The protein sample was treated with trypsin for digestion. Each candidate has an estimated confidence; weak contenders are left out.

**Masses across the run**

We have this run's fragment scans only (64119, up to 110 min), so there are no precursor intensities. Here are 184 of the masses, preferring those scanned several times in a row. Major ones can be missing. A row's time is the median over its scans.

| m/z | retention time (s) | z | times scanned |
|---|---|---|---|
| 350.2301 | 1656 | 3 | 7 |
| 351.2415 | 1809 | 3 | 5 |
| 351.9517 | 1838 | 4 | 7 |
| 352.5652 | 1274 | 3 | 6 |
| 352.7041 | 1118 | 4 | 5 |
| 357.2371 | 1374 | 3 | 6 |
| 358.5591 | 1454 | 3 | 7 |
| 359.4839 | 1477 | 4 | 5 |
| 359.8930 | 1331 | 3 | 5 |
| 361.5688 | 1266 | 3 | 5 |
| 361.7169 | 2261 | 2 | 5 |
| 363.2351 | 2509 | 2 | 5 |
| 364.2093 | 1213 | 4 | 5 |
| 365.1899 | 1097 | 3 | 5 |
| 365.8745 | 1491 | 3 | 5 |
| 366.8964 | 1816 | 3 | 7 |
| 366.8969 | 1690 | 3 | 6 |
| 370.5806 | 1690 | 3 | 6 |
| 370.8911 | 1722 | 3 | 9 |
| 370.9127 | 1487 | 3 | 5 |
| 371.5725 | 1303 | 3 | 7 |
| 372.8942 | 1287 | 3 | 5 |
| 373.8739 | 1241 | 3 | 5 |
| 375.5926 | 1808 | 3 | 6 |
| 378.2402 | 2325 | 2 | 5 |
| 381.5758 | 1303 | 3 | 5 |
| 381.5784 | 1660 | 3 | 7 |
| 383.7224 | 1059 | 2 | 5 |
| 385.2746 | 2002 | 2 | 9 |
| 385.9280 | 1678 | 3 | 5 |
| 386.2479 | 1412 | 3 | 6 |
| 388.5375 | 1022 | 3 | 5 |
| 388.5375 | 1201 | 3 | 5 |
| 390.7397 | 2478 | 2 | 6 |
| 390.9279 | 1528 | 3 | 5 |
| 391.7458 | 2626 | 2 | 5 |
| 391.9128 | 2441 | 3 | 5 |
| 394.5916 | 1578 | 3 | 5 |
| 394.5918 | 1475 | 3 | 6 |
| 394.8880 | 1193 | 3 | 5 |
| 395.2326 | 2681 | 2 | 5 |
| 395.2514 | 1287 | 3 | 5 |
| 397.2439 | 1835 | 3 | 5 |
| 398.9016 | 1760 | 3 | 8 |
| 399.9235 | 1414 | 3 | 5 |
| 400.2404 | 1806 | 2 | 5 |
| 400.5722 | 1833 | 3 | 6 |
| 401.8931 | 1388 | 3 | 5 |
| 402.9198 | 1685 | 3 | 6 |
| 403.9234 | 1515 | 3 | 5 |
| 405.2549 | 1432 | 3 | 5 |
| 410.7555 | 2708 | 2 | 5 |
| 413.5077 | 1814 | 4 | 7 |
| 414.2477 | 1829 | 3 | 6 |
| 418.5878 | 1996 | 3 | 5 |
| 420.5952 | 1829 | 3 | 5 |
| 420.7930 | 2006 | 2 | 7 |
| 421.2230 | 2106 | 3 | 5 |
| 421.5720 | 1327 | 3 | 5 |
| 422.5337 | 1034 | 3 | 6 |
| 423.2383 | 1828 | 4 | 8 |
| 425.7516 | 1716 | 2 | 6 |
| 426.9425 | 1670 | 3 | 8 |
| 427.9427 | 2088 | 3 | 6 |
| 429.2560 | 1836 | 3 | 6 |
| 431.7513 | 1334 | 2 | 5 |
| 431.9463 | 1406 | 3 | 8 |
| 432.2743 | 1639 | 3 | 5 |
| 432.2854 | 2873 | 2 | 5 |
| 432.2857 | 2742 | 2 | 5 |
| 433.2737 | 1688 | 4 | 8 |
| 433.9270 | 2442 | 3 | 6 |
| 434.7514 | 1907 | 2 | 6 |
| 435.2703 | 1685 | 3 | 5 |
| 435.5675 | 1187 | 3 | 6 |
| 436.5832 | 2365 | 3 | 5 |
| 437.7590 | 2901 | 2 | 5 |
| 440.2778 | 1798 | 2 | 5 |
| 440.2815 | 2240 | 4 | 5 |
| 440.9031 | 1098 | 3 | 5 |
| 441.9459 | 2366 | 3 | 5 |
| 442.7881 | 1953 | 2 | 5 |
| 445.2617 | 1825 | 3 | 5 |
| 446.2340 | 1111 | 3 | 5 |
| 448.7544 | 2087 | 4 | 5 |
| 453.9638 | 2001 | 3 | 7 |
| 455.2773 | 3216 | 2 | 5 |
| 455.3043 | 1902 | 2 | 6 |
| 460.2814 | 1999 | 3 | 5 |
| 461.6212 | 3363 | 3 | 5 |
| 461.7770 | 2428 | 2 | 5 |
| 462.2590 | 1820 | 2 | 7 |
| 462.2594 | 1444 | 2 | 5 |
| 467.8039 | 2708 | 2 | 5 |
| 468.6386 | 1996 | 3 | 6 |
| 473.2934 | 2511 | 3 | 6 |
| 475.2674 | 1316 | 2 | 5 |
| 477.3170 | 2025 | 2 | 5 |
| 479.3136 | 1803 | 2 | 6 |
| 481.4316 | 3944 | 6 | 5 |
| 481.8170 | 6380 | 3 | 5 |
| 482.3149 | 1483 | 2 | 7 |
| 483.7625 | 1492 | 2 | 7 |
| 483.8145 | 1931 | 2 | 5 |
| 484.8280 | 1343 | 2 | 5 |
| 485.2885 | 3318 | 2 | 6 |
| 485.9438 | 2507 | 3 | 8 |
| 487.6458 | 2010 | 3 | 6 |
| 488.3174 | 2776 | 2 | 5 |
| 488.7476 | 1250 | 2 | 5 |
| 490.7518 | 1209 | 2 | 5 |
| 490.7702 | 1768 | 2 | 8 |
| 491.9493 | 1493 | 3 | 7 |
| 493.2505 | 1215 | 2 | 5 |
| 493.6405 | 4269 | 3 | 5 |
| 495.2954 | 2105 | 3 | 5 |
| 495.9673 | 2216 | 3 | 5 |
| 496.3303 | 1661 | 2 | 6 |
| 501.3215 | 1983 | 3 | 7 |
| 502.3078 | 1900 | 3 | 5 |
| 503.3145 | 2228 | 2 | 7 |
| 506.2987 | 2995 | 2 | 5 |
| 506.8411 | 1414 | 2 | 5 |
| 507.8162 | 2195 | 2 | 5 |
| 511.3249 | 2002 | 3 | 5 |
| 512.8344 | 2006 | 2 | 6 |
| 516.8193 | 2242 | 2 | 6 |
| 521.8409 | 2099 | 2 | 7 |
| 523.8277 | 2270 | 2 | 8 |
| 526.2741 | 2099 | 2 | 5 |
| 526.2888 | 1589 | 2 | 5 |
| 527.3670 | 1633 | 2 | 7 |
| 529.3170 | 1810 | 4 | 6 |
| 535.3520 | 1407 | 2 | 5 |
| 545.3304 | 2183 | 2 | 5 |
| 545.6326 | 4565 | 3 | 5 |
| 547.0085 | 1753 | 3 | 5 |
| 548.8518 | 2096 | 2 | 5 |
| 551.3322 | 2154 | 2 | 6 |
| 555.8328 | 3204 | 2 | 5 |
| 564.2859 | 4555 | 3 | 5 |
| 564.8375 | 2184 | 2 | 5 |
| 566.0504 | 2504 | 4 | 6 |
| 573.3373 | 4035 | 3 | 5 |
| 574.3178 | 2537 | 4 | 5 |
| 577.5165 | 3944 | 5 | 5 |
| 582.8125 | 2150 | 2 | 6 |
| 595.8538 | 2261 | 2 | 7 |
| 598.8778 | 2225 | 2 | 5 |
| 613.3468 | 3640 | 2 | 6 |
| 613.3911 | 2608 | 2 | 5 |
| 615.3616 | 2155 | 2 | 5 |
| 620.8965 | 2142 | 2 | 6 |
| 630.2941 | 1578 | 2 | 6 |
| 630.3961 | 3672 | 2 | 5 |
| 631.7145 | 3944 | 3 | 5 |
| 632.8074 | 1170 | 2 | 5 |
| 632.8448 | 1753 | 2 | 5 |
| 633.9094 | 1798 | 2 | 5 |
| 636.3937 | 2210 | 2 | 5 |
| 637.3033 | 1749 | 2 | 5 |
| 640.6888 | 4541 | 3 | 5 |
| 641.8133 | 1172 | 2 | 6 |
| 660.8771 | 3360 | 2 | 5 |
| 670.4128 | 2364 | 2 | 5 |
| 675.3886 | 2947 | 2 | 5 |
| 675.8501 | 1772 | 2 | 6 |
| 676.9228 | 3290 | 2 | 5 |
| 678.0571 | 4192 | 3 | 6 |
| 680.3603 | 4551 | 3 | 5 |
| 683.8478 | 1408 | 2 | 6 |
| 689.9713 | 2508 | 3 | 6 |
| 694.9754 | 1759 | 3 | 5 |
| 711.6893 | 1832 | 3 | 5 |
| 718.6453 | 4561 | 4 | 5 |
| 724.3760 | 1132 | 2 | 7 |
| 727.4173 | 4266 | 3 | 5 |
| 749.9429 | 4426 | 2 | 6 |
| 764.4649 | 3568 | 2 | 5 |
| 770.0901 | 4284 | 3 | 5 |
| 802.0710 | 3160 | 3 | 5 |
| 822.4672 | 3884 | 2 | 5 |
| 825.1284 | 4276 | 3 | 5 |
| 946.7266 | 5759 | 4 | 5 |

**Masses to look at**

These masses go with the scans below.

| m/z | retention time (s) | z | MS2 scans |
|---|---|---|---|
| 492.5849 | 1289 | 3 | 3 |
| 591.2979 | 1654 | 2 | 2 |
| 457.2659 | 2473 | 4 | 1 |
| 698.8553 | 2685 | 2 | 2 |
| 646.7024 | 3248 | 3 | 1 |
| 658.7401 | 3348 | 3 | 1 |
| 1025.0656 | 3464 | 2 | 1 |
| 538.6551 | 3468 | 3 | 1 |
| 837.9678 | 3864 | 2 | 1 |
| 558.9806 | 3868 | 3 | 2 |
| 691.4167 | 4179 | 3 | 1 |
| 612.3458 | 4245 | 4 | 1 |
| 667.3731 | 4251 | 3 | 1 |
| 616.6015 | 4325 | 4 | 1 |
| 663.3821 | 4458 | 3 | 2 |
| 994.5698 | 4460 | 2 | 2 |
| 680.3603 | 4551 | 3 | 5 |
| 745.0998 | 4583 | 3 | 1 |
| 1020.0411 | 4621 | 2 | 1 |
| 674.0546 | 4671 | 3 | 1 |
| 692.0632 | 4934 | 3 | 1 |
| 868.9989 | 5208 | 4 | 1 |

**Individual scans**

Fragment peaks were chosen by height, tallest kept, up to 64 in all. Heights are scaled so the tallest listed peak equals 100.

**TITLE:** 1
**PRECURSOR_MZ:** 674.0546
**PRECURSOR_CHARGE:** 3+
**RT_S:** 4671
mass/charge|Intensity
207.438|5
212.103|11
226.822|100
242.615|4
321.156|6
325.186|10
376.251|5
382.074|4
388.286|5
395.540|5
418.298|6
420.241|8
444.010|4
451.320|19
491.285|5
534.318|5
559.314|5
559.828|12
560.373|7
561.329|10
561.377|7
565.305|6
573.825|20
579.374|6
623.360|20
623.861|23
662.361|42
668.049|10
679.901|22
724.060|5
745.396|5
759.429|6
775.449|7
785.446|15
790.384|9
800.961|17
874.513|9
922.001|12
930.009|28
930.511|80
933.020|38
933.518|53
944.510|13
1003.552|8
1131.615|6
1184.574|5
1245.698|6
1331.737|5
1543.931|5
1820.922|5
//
Assignment: [+304.2071]-DRISIQEVIPNIYR (prob. 99%)
Explained peaks:
662.361,y5
623.861,b8²⁺ isotope
679.901,b9²⁺
573.825,b7²⁺
623.360,b8²⁺
800.961,y13²⁺
785.446,b11²⁺
668.049,precursor-H2O³⁺
325.186,int IPN
874.513,y7
420.241,b1
1003.552,y8
775.449,y6
1245.698,b8
321.156,y2-NH3
1131.615,y9
759.429,b4-NH3
565.305,y4
559.314,b2-NH3
1331.737,y11

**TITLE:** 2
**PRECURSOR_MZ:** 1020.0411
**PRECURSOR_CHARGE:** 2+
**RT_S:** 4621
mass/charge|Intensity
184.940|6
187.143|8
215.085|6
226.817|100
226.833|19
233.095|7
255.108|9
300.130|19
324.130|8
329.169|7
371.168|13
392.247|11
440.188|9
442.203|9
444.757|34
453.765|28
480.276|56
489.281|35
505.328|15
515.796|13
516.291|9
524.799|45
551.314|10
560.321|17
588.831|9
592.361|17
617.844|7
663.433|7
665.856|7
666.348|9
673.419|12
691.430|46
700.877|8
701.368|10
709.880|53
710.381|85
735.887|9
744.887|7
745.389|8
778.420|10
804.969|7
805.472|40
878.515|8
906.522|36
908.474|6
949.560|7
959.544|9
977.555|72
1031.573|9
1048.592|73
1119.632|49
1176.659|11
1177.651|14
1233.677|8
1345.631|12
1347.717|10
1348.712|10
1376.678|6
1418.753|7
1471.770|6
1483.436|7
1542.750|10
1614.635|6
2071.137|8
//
Assignment: [+304.2071]-SLSVNTAAAGGNASLMTIG (prob. 99%)
Explained peaks:
1048.592,b8
977.555,b7
1119.632,b9
691.430,b4
805.472,b5
906.522,b6
300.130,int AGGN
592.361,b3
505.328,b2
673.419,b4-H2O
1176.659,b10
392.247,b1
1348.712,b12 isotope
1347.717,b12
959.544,b7-H2O
1031.573,b8-NH3
516.291,y5-H2O
1233.677,b11
949.560,a7
1418.753,b13
663.433,a4

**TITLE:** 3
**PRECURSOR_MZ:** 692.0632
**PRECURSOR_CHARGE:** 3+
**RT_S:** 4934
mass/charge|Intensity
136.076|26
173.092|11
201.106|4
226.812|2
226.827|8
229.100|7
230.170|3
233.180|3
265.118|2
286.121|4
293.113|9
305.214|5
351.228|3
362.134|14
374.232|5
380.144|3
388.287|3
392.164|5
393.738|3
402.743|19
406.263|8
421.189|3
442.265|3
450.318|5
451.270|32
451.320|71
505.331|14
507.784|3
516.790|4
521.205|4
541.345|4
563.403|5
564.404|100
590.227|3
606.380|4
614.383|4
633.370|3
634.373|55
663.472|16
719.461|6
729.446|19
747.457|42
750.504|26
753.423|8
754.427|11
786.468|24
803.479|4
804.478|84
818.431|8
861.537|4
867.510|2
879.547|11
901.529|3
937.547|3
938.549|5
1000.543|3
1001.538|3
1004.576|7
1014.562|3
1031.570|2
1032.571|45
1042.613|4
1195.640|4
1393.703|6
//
Assignment: [+304.2071]-TVEIGPMYESVLK[+304.2071] (prob. 99%)
Explained peaks:
564.404,y2
804.478,b5
451.320,y1
634.373,b3
1032.571,b7
747.457,b4
136.076,Y immonium
750.504,y4
786.468,b5-H2O
729.446,b4-H2O
663.472,y3
505.331,b2
362.134,int YES-H2O
879.547,y5
293.113,int YE
406.263,b1
1004.576,a7
229.100,int PM
1393.703,b10-H2O
719.461,a4
392.164,int PMY
305.214,cleaved tag
201.106,int PM-CO
1042.613,y6
521.205,int PMYE
286.121,int GPM
1195.640,b8
606.380,a3
861.537,y5-H2O
380.144,int YES
901.529,b6
1014.562,b7-H2O
265.118,int YE-CO

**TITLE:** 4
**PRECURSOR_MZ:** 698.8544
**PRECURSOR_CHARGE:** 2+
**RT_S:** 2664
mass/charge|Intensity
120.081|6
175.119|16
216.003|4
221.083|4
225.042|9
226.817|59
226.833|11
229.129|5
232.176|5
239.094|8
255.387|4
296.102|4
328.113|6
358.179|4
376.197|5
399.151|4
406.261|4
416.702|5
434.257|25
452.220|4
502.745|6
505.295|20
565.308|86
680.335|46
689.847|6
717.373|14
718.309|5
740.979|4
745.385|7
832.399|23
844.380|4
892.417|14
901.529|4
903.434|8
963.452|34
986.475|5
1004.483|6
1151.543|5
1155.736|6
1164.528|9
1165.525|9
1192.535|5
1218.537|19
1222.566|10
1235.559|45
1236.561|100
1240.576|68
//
Assignment: [+304.2071]-EAPDDATFAR (prob. 99%)
Explained peaks:
565.308,y5
680.335,y6
963.452,y9
434.257,b1
832.399,b5
505.295,b2
175.119,y1
892.417,y8
717.373,b4
903.434,b6
120.081,F immonium
1004.483,b7
328.113,int PDD
689.847,precursor-H2O²⁺
229.129,y2-NH3
376.197,y3-NH3
1151.543,b8
986.475,b7-H2O
399.151,int APDD
406.261,a1

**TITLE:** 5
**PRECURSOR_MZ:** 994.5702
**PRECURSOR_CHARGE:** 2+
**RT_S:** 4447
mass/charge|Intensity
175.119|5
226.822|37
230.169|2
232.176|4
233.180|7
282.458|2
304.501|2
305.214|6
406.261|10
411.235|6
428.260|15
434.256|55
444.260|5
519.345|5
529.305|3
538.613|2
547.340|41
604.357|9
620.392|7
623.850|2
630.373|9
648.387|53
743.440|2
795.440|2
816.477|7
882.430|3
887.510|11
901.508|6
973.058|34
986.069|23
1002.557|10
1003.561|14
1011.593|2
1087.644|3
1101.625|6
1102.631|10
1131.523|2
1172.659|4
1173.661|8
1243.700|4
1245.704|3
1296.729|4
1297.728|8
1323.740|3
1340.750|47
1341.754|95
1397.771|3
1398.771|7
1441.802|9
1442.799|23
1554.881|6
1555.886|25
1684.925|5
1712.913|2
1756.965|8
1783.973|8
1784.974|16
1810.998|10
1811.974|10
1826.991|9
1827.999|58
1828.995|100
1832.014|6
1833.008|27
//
Assignment: [+304.2071]-ELTPAAVTGTLTTPVGR (prob. 99%)
Explained peaks:
434.256,b1
648.387,b3
1340.750,y14
547.340,b2
428.260,y4
887.510,b6
406.261,a1
1002.557,y10
630.373,b3-H2O
1441.802,y15
620.392,a3
816.477,b5
1101.625,y11
411.235,y4-NH3
1554.881,y16
305.214,cleaved tag
901.508,y9
175.119,y1
519.345,a2
1243.700,y13
1172.659,y12
529.305,y5
1245.704,b10
743.440,y7

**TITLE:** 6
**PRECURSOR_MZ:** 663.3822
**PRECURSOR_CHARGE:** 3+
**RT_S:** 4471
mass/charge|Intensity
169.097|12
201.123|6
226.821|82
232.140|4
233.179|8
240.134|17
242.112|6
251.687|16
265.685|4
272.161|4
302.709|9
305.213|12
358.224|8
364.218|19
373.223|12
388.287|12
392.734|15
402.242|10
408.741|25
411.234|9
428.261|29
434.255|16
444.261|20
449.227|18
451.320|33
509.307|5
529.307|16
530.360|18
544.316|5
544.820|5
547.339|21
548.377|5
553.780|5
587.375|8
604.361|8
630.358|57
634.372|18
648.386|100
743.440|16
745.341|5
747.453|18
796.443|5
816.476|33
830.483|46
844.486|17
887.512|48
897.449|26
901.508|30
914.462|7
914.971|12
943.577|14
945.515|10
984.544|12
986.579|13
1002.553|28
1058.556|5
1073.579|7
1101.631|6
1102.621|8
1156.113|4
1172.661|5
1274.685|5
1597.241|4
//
Same neutral mass as scan 5, in a different charge state and at about the same time. The peaks in common include scan 5's b6, y4, y5, y7, y9, y10, y11 and y12.
Assignment: [+304.2071]-ELTPAAVTGTLTTPVGR (prob. 99%)
Explained peaks:
648.386,b3
630.358,y6
887.512,b6
816.476,b5
901.508,y9
428.261,y4
1002.553,y10
547.339,b2
240.134,int PAA
844.486,y8
434.255,b1
743.440,y7
529.307,y5
986.579,b7
305.213,cleaved tag
984.544,y10-H2O
169.097,int PA
411.234,y4-NH3
1101.631,y11
201.123,int VT
1172.661,y12
272.161,int AVT
232.140,y2

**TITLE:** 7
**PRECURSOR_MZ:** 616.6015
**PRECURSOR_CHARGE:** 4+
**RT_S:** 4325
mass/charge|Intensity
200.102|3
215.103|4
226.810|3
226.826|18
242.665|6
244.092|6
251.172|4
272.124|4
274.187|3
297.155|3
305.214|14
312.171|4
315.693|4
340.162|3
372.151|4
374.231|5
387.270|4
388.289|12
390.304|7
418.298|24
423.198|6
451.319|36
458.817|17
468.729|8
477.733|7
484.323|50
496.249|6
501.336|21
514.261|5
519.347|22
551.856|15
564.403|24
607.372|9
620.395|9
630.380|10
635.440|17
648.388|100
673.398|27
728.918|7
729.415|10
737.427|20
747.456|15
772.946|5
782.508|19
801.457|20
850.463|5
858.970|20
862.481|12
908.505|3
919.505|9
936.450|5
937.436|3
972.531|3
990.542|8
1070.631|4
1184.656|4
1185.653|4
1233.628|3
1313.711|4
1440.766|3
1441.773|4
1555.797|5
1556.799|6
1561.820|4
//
Assignment: [+304.2071]-LTEVDGAQDQWK[+304.2071]PLVR (prob. 99%)
Explained peaks:
648.388,b3
484.323,y4
673.398,y8²⁺
418.298,b1
519.347,b2
501.336,b2-H2O
858.970,y12²⁺
801.457,y11²⁺
737.427,y9²⁺
458.817,y5²⁺
551.856,y6²⁺
747.456,b4
305.214,cleaved tag
862.481,b5
729.415,y9-NH3²⁺ isotope
630.380,b3-H2O
607.372,y7-NH3²⁺
919.505,b6
620.395,a3
990.542,b7
728.918,y9-NH3²⁺
390.304,a1
242.665,y4²⁺
244.092,int QD
850.463,y12-NH3²⁺
772.946,y10²⁺
387.270,y3
215.103,int VD
272.124,int VDG
372.151,int QDQ
200.102,int AQ
908.505,y13²⁺
1233.628,b9
274.187,y2
972.531,b7-H2O

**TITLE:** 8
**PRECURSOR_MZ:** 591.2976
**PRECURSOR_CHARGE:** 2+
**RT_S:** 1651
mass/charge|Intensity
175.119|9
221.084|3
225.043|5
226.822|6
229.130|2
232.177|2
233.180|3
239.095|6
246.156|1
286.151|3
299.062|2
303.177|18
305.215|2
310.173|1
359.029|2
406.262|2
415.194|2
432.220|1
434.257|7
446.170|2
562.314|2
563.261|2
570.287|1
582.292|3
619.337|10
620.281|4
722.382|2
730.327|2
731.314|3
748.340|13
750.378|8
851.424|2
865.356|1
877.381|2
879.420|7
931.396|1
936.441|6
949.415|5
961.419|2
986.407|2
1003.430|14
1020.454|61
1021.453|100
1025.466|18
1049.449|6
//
Assignment: [+304.2071]-EQGMEGAR (prob. 99%)
Explained peaks:
303.177,y3
748.340,y7
619.337,b3
175.119,y1
750.378,b4
434.257,b1
879.420,b5
936.441,b6
620.281,y6
731.314,y7-NH3
286.151,y3-NH3
582.292,precursor-H2O²⁺
851.424,a5
562.314,b2
722.382,a4
415.194,y4-NH3
305.215,cleaved tag
446.170,int QGME
406.262,a1
730.327,y7-H2O
563.261,y5
229.130,y2-NH3
432.220,y4
246.156,y2

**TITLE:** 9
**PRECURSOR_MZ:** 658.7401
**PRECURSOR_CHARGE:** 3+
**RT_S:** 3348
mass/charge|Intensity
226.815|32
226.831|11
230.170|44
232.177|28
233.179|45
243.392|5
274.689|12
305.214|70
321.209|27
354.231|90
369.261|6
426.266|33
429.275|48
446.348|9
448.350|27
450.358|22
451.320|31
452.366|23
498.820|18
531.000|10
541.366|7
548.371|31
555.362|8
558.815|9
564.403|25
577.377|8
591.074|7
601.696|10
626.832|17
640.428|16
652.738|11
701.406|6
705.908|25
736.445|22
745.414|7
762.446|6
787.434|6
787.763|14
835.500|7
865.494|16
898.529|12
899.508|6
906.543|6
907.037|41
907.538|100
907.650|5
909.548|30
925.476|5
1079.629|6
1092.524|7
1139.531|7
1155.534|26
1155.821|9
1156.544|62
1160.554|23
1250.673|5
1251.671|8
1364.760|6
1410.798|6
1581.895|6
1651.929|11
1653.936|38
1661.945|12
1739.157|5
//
Assignment: [+304.2071]-K[+304.2071]GTTLQ[+0.9840]GDLK[+304.2071] (prob. 85%)
Explained peaks:
305.214,cleaved tag
451.320,y1
564.403,y2
705.908,b8²⁺
736.445,y4
498.820,b4²⁺
865.494,y5
652.738,precursor-H2O³⁺
555.362,b5²⁺
762.446,b9²⁺
1079.629,y7
369.261,b1²⁺
1410.798,b8

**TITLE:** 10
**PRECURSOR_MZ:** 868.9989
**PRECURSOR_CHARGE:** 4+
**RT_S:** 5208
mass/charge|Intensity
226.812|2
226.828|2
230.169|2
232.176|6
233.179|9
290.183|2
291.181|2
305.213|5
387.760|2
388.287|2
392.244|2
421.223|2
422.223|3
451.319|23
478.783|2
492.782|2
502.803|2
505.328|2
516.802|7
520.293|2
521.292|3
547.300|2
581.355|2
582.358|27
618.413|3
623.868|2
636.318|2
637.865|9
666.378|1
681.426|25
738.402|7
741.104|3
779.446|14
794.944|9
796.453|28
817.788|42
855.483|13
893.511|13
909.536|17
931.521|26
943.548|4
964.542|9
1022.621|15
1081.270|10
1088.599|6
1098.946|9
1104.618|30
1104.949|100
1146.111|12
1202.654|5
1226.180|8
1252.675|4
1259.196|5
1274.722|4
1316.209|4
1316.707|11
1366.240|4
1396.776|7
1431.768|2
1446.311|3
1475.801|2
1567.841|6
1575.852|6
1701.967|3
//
Assignment: [+304.2071]-SLLREEIEGSGILSK[+304.2071]DDIIDVMK[+304.2071] (prob. 99%)
Explained peaks:
817.788,b17³⁺
796.453,y4
582.358,y2
931.521,b20³⁺
681.426,y3
451.319,y1
909.536,y5
1022.621,y6
779.446,b16³⁺
855.483,b18³⁺
637.865,b8²⁺
794.944,b12²⁺
964.542,b21³⁺
1226.180,b17²⁺
1396.776,b20²⁺
738.402,b11²⁺
516.802,b6²⁺
305.213,cleaved tag
1252.675,y8
1274.722,b8
1701.967,b13
741.104,b15³⁺
1446.311,b21²⁺
618.413,b3
505.328,b2
387.760,b4²⁺
392.244,b1
1475.801,b11
502.803,y6-H2O²⁺
666.378,b9²⁺

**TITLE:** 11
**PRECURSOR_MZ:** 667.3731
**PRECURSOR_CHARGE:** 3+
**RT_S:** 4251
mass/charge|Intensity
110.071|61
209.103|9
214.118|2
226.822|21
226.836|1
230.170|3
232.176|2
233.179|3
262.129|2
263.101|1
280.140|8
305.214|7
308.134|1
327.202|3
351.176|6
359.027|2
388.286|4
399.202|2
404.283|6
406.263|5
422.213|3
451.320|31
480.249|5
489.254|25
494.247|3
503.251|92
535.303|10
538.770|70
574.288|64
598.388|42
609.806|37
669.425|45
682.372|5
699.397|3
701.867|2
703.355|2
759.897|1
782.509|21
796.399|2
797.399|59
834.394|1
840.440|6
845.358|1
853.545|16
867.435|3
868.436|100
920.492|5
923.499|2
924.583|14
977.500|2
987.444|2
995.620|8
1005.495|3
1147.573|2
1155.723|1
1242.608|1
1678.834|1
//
Assignment: [+304.2071]-TEFDAHAAALAFK[+304.2071] (prob. 99%)
Explained peaks:
868.436,b5
503.251,b6²⁺
538.770,b7²⁺
574.288,b8²⁺
110.071,H immonium
797.399,b4
669.425,y3
598.388,y2
609.806,b9²⁺
451.320,y1
782.509,y4
853.545,y5
924.583,y6
535.303,b2
209.103,int AH
280.140,int AHA
995.620,y7
305.214,cleaved tag
351.176,int AHAA
840.440,a5
406.263,b1
682.372,b3
494.247,b6-H2O²⁺
327.202,int AAAL
1005.495,b6
701.867,b11²⁺
1147.573,b8
214.118,int AAA
977.500,a6
263.101,int FD

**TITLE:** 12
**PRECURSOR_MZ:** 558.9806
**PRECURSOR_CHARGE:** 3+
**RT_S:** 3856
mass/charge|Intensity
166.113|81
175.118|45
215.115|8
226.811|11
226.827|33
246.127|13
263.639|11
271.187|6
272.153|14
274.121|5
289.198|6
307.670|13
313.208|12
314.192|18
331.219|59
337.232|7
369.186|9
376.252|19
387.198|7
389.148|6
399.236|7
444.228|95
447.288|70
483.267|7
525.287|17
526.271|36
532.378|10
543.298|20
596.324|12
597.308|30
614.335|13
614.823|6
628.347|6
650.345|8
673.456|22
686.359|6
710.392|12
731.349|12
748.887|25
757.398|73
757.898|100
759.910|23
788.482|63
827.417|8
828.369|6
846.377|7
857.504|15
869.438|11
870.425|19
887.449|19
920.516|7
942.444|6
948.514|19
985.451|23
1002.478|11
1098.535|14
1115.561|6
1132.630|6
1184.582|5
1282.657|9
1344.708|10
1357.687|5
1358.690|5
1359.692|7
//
Assignment: [+304.2071]-AALIDC[+57.0215]LAPDRR (prob. 99%)
Explained peaks:
444.228,y7²⁺
166.113,y2²⁺
447.288,b2
788.482,b5
331.219,y2
175.118,y1
526.271,y4-NH3
597.308,y5-NH3
985.451,y8-NH3
673.456,b4
543.298,y4
948.514,b6
887.449,y7
870.425,y7-NH3
376.252,b1
314.192,y2-NH3
525.287,y4-H2O
272.153,y4²⁺
1098.535,y9-NH3
614.335,y5
307.670,y5²⁺
246.127,int C[+57.0215]L-CO
710.392,y6-NH3
596.324,y5-H2O
313.208,y2-H2O
1002.478,y8
869.438,y7-H2O
263.639,y4-NH3²⁺
532.378,a3
1344.708,b10
369.186,int PDR
1282.657,y11-NH3
650.345,y11²⁺
215.115,y3-NH3²⁺
920.516,a6
614.823,y10²⁺
1115.561,y9
389.148,int IDC[+57.0215]
1132.630,b8
274.121,int C[+57.0215]L

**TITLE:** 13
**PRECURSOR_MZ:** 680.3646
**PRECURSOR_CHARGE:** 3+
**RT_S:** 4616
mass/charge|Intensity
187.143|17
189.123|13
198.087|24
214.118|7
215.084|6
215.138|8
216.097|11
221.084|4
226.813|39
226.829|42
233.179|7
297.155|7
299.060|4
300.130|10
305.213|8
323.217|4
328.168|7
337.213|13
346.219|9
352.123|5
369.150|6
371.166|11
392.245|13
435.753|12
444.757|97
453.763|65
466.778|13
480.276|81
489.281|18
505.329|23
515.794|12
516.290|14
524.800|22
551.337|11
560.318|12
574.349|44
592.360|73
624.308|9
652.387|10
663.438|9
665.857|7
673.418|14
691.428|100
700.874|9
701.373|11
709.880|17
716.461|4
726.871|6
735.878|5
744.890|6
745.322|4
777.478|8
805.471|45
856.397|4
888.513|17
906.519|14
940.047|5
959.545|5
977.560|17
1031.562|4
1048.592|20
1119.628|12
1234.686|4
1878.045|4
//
Same neutral mass as scan 2, in a different charge state and at about the same time. The peaks in common include scan 2's b2, b3, b4, b5, b6, b7, b8 and b9.
Assignment: [+304.2071]-SLSVNTAAAGGNASLMTIG (prob. 99%)
Explained peaks:
691.428,b4
592.360,b3
805.471,b5
574.349,b3-H2O
505.329,b2
1048.592,b8
977.560,b7
888.513,b6-H2O
673.418,b4-H2O
906.519,b6
392.245,b1
189.123,y2
1119.628,b9
300.130,int AGGN
663.438,a4
305.213,cleaved tag
777.478,a5
214.118,int AAA
959.545,b7-H2O
1031.562,b8-NH3

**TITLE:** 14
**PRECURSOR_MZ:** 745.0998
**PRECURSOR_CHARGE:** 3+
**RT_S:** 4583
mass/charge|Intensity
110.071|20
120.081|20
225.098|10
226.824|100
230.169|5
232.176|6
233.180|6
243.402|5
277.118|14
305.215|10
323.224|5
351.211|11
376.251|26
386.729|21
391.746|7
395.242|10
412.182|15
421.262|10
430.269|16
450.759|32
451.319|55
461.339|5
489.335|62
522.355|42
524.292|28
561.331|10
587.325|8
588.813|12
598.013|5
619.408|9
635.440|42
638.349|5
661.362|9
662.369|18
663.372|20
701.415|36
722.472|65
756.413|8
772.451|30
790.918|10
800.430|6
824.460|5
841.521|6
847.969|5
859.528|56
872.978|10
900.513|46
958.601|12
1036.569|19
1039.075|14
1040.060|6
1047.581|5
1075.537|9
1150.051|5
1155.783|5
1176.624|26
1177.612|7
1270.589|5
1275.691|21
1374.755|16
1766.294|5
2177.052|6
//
Assignment: [+304.2071]-ALPDAQFEVVHSLAK[+304.2071] (prob. 99%)
Explained peaks:
722.472,y4
489.335,b2
859.528,y5
451.319,y1
900.513,b6
522.355,y2
635.440,y3
701.415,b4
772.451,b5
1176.624,b8
376.251,b1
1275.691,b9
120.081,F immonium
110.071,H immonium
430.269,y5²⁺
1374.755,b10
412.182,int PDAQ
277.118,int FE
958.601,y6
421.262,y5-H2O²⁺
225.098,int HS
790.918,b12-H2O²⁺
305.215,cleaved tag
872.978,y13²⁺
756.413,b11²⁺
841.521,y5-H2O
461.339,a2
824.460,y12²⁺
1047.581,b7

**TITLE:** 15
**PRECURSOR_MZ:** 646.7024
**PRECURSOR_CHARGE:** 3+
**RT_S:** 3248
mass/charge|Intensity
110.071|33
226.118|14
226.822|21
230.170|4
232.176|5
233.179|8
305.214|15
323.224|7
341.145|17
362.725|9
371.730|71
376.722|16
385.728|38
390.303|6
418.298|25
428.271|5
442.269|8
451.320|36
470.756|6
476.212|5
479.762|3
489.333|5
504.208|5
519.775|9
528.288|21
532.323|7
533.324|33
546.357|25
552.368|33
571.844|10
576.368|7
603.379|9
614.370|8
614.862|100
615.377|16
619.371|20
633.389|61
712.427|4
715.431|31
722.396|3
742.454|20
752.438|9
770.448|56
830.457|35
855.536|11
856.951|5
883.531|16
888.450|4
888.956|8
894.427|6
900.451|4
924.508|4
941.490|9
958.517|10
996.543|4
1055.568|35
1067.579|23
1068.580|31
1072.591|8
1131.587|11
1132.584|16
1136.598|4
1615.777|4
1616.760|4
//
Assignment: [+304.2071]-LQSHLPQDYTK[+304.2071] (prob. 99%)
Explained peaks:
633.389,b3
770.448,b4
385.728,b4²⁺
451.320,y1
1055.568,y6
830.457,y4
552.368,y2
110.071,H immonium
715.431,y3
418.298,b1
546.357,b2
528.288,y6²⁺
742.454,a4
341.145,int PQD
615.377,b3-H2O
376.722,b4-H2O²⁺
883.531,b5
305.214,cleaved tag
226.118,int PQ
855.536,a5
958.517,y5
519.775,y6-NH3²⁺
941.490,y5-NH3
752.438,b4-H2O
442.269,b5²⁺
470.756,y5-H2O²⁺
390.303,a1
504.208,int PQDY
479.762,y5²⁺

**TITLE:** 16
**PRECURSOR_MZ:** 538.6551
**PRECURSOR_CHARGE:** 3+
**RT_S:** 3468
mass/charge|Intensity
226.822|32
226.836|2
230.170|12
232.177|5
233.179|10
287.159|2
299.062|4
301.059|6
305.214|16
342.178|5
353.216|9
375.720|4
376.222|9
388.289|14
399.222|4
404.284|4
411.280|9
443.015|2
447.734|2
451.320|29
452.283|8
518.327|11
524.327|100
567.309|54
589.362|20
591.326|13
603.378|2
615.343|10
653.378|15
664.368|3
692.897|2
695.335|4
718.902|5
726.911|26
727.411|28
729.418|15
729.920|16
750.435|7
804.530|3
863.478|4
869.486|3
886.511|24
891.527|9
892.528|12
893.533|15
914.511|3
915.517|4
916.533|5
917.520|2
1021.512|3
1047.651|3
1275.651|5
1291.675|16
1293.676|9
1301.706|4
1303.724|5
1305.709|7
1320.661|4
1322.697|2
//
Assignment: [+304.2071]-FDPETIRK[+304.2071] (prob. 95%)
Explained peaks:
524.327,y6²⁺
567.309,b2
451.320,y1
305.214,cleaved tag
411.280,y4²⁺
452.283,b1
1047.651,y6
804.530,y4-NH3
664.368,b3

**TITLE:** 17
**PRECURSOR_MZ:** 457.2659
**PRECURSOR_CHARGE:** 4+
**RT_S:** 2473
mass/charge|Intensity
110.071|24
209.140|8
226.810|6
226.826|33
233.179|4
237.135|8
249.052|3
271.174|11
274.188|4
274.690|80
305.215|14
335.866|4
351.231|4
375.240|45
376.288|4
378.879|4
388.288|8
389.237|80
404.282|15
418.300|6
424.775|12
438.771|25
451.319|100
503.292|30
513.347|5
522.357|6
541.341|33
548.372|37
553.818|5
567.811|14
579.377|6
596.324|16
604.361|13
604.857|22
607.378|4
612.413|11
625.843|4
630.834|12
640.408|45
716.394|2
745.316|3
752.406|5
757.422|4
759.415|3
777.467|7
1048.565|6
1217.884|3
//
Assignment: [+304.2071]-VHVHVEEGSPK[+304.2071] (prob. 99%)
Explained peaks:
451.319,y1
389.237,b4²⁺
274.690,y2²⁺
640.408,b3
548.372,y2
541.341,b2
503.292,b6²⁺
438.771,b5²⁺
110.071,H immonium
596.324,b8²⁺
404.282,b1
567.811,b7²⁺
305.215,cleaved tag
630.834,b9-H2O²⁺
271.174,b2²⁺
612.413,a3
209.140,int HV-CO
237.135,int HV
777.467,b4
513.347,a2
378.879,b7³⁺
335.866,b6³⁺
376.288,a1

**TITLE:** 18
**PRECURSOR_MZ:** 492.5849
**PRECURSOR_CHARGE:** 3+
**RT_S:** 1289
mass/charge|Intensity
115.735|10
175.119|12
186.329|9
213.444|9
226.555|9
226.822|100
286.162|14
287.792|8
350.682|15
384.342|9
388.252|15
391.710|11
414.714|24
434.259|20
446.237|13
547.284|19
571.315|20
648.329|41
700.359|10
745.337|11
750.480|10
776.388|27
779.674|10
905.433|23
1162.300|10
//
Assignment: [+304.2071]-T[+27.9949]HEQTTAAER (prob. 90%)
Explained peaks:
648.329,y6
776.388,y7
414.714,b4²⁺
905.433,y8
434.259,b1
571.315,b2
547.284,y5
350.682,b3²⁺
286.162,b2²⁺
446.237,y4
175.119,y1
700.359,b3

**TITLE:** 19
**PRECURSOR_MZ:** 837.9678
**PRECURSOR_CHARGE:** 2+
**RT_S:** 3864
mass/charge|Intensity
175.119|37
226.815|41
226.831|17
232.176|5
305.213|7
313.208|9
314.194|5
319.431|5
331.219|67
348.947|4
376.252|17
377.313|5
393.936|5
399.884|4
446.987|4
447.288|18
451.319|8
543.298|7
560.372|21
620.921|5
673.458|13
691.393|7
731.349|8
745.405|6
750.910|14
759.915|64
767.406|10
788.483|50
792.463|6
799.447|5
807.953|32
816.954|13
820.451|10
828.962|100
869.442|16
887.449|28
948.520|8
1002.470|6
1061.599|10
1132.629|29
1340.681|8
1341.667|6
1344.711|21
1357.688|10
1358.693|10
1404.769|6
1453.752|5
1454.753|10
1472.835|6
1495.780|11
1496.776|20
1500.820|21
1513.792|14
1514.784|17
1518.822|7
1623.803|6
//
Same neutral mass as scan 12, at another charge and at about the same time. Recurring here: that scan's b6, b8, b10, y1, y2, y4, y7 and y8.
Assignment: [+304.2071]-AALIDC[+57.0215]LAPDRR (prob. 99%)
Explained peaks:
828.962,precursor-H2O²⁺
331.219,y2
788.483,b5
175.119,y1
1132.629,b8
887.449,y7
1344.711,b10
1500.820,b11
560.372,b3
447.288,b2
376.252,b1
869.442,y7-H2O
750.910,b11²⁺
673.458,b4
1061.599,b7
313.208,y2-H2O
948.520,b6
543.298,y4
305.213,cleaved tag
1002.470,y8
314.194,y2-NH3

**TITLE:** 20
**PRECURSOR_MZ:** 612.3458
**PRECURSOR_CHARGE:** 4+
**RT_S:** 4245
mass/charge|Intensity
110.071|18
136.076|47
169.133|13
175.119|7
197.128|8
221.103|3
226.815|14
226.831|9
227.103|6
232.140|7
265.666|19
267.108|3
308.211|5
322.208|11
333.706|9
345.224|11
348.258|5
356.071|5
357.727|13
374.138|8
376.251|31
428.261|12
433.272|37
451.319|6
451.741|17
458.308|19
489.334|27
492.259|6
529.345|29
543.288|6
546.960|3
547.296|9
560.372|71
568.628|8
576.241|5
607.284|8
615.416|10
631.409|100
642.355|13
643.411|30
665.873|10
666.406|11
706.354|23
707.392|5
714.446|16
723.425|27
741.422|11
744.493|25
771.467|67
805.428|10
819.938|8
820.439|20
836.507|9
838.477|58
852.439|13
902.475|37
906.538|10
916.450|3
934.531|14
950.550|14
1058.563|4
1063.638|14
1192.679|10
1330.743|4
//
Assignment: [+304.2071]-AIAAIPEM[+15.9949]HELNIGHAIIGR (prob. 65%); alternatively [+304.2071]-AIAALPEM[+15.9949]HELNIGHAIIGR (prob. 35%)
Explained peaks, assuming the first:
631.409,b4
560.372,b3
376.251,b1
529.345,y5
489.334,b2
723.425,y7
744.493,b5
458.308,y4
110.071,H immonium
1063.638,y10
950.550,y9
345.224,y3
666.406,y6
1192.679,y11
333.706,y6²⁺
836.507,y8
374.138,int PEM[+15.9949]
232.140,y2
175.119,y1
227.103,int PE
348.258,a1
267.108,int HE
Further peaks fit a co-eluting peptide: [+304.2071]-AGPLAGYPVVDM[+15.9949]GIR, charge 3, m/z 612.67; its peaks: b2 433.272, y4 492.259, y5 607.284, b4 643.411, y6 706.354, b5 714.446, b6 771.467, y7 805.428, y8 902.475, b7 934.531

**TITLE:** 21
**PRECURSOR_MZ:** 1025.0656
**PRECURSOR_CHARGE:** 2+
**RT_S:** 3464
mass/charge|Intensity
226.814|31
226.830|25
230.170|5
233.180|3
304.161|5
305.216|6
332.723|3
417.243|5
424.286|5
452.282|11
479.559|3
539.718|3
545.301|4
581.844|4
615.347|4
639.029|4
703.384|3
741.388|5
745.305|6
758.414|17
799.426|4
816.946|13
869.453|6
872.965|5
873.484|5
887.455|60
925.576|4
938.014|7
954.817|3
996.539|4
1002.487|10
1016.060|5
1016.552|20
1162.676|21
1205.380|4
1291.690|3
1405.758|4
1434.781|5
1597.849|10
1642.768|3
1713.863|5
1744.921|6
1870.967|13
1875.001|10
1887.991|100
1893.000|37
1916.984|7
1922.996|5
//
Assignment: [+304.2071]-FYK[+304.2071]DENVQLER (prob. 99%)
Explained peaks:
887.455,y7
1162.676,b4
1016.552,precursor-NH3²⁺
758.414,y6
816.946,b8²⁺
452.282,b1
1875.001,b10
1002.487,y8
1597.849,y10
938.014,b10²⁺
869.453,y7-H2O
305.216,cleaved tag
417.243,y3
304.161,y2
1434.781,y9
873.484,b9²⁺
1016.060,precursor-H2O²⁺
741.388,y6-NH3
424.286,a1
799.426,y10²⁺
1405.758,b6
615.347,b2
545.301,y4
703.384,b6²⁺

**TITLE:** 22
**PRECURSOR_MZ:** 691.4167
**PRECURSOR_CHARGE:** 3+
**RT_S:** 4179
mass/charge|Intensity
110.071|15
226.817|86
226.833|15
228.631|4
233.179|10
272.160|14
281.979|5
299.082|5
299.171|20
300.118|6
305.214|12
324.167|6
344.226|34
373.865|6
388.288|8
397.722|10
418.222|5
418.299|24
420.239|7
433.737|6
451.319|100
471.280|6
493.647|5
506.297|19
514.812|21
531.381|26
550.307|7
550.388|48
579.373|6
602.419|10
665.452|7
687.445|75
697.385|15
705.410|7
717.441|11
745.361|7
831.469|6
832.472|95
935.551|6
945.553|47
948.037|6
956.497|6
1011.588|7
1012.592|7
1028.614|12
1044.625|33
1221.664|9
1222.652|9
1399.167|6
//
Assignment: [+304.2071]-LLADDIVPSRHVK[+304.2071] as its M+1 isotope (prob. 90%)
Explained peaks:
451.319,y1
832.472,b5
687.445,y3
550.388,y2
945.553,b6
344.226,y3²⁺
1044.625,b7
531.381,b2
418.299,b1
110.071,H immonium
305.214,cleaved tag
717.441,b4
602.419,b3

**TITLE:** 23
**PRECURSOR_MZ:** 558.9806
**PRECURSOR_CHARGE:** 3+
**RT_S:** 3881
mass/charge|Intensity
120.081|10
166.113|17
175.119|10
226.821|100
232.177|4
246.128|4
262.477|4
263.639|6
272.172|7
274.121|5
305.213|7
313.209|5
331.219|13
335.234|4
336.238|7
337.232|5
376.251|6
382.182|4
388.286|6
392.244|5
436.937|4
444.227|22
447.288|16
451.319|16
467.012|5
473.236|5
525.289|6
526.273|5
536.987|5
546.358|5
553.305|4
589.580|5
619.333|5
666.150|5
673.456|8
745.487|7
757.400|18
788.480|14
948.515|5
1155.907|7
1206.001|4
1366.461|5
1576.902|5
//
The same precursor as scan 12 and at about the same time. The peaks in common include that scan's b2, b4, b5, b6, y1, y2, y2²⁺ and y7²⁺.
Assignment: [+304.2071]-AALIDC[+57.0215]LAPDRR (prob. 99%)
Explained peaks:
444.227,y7²⁺
166.113,y2²⁺
447.288,b2
788.480,b5
331.219,y2
175.119,y1
673.456,b4
305.213,cleaved tag
376.251,b1
525.289,y4-H2O
263.639,y4-NH3²⁺
526.273,y4-NH3
948.515,b6
313.209,y2-H2O
553.305,precursor-NH3³⁺

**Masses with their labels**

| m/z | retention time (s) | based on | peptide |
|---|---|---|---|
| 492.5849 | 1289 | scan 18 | [+304.2071]-T[+27.9949]HEQTTAAER |
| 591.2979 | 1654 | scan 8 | [+304.2071]-EQGMEGAR |
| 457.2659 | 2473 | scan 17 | [+304.2071]-VHVHVEEGSPK[+304.2071] |
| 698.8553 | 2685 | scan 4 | [+304.2071]-EAPDDATFAR |
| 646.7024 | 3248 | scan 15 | [+304.2071]-LQSHLPQDYTK[+304.2071] |
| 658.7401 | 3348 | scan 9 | [+304.2071]-K[+304.2071]GTTLQ[+0.9840]GDLK[+304.2071] |
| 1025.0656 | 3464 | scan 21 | [+304.2071]-FYK[+304.2071]DENVQLER |
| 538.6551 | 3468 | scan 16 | [+304.2071]-FDPETIRK[+304.2071] |
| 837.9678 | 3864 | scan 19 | [+304.2071]-AALIDC[+57.0215]LAPDRR |
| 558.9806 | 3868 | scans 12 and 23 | [+304.2071]-AALIDC[+57.0215]LAPDRR |
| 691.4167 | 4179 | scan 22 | [+304.2071]-LLADDIVPSRHVK[+304.2071] as its M+1 isotope |
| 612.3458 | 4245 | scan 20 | [+304.2071]-AIAAIPEM[+15.9949]HELNIGHAIIGR (I or L uncertain) |
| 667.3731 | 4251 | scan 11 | [+304.2071]-TEFDAHAAALAFK[+304.2071] |
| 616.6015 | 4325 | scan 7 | [+304.2071]-LTEVDGAQDQWK[+304.2071]PLVR |
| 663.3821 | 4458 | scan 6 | [+304.2071]-ELTPAAVTGTLTTPVGR |
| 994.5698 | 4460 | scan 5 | [+304.2071]-ELTPAAVTGTLTTPVGR |
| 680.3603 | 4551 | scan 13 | [+304.2071]-SLSVNTAAAGGNASLMTIG |
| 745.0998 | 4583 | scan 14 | [+304.2071]-ALPDAQFEVVHSLAK[+304.2071] |
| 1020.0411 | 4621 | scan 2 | [+304.2071]-SLSVNTAAAGGNASLMTIG |
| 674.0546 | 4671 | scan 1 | [+304.2071]-DRISIQEVIPNIYR |
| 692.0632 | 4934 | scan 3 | [+304.2071]-TVEIGPMYESVLK[+304.2071] |
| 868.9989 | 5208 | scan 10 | [+304.2071]-SLLREEIEGSGILSK[+304.2071]DDIIDVMK[+304.2071] |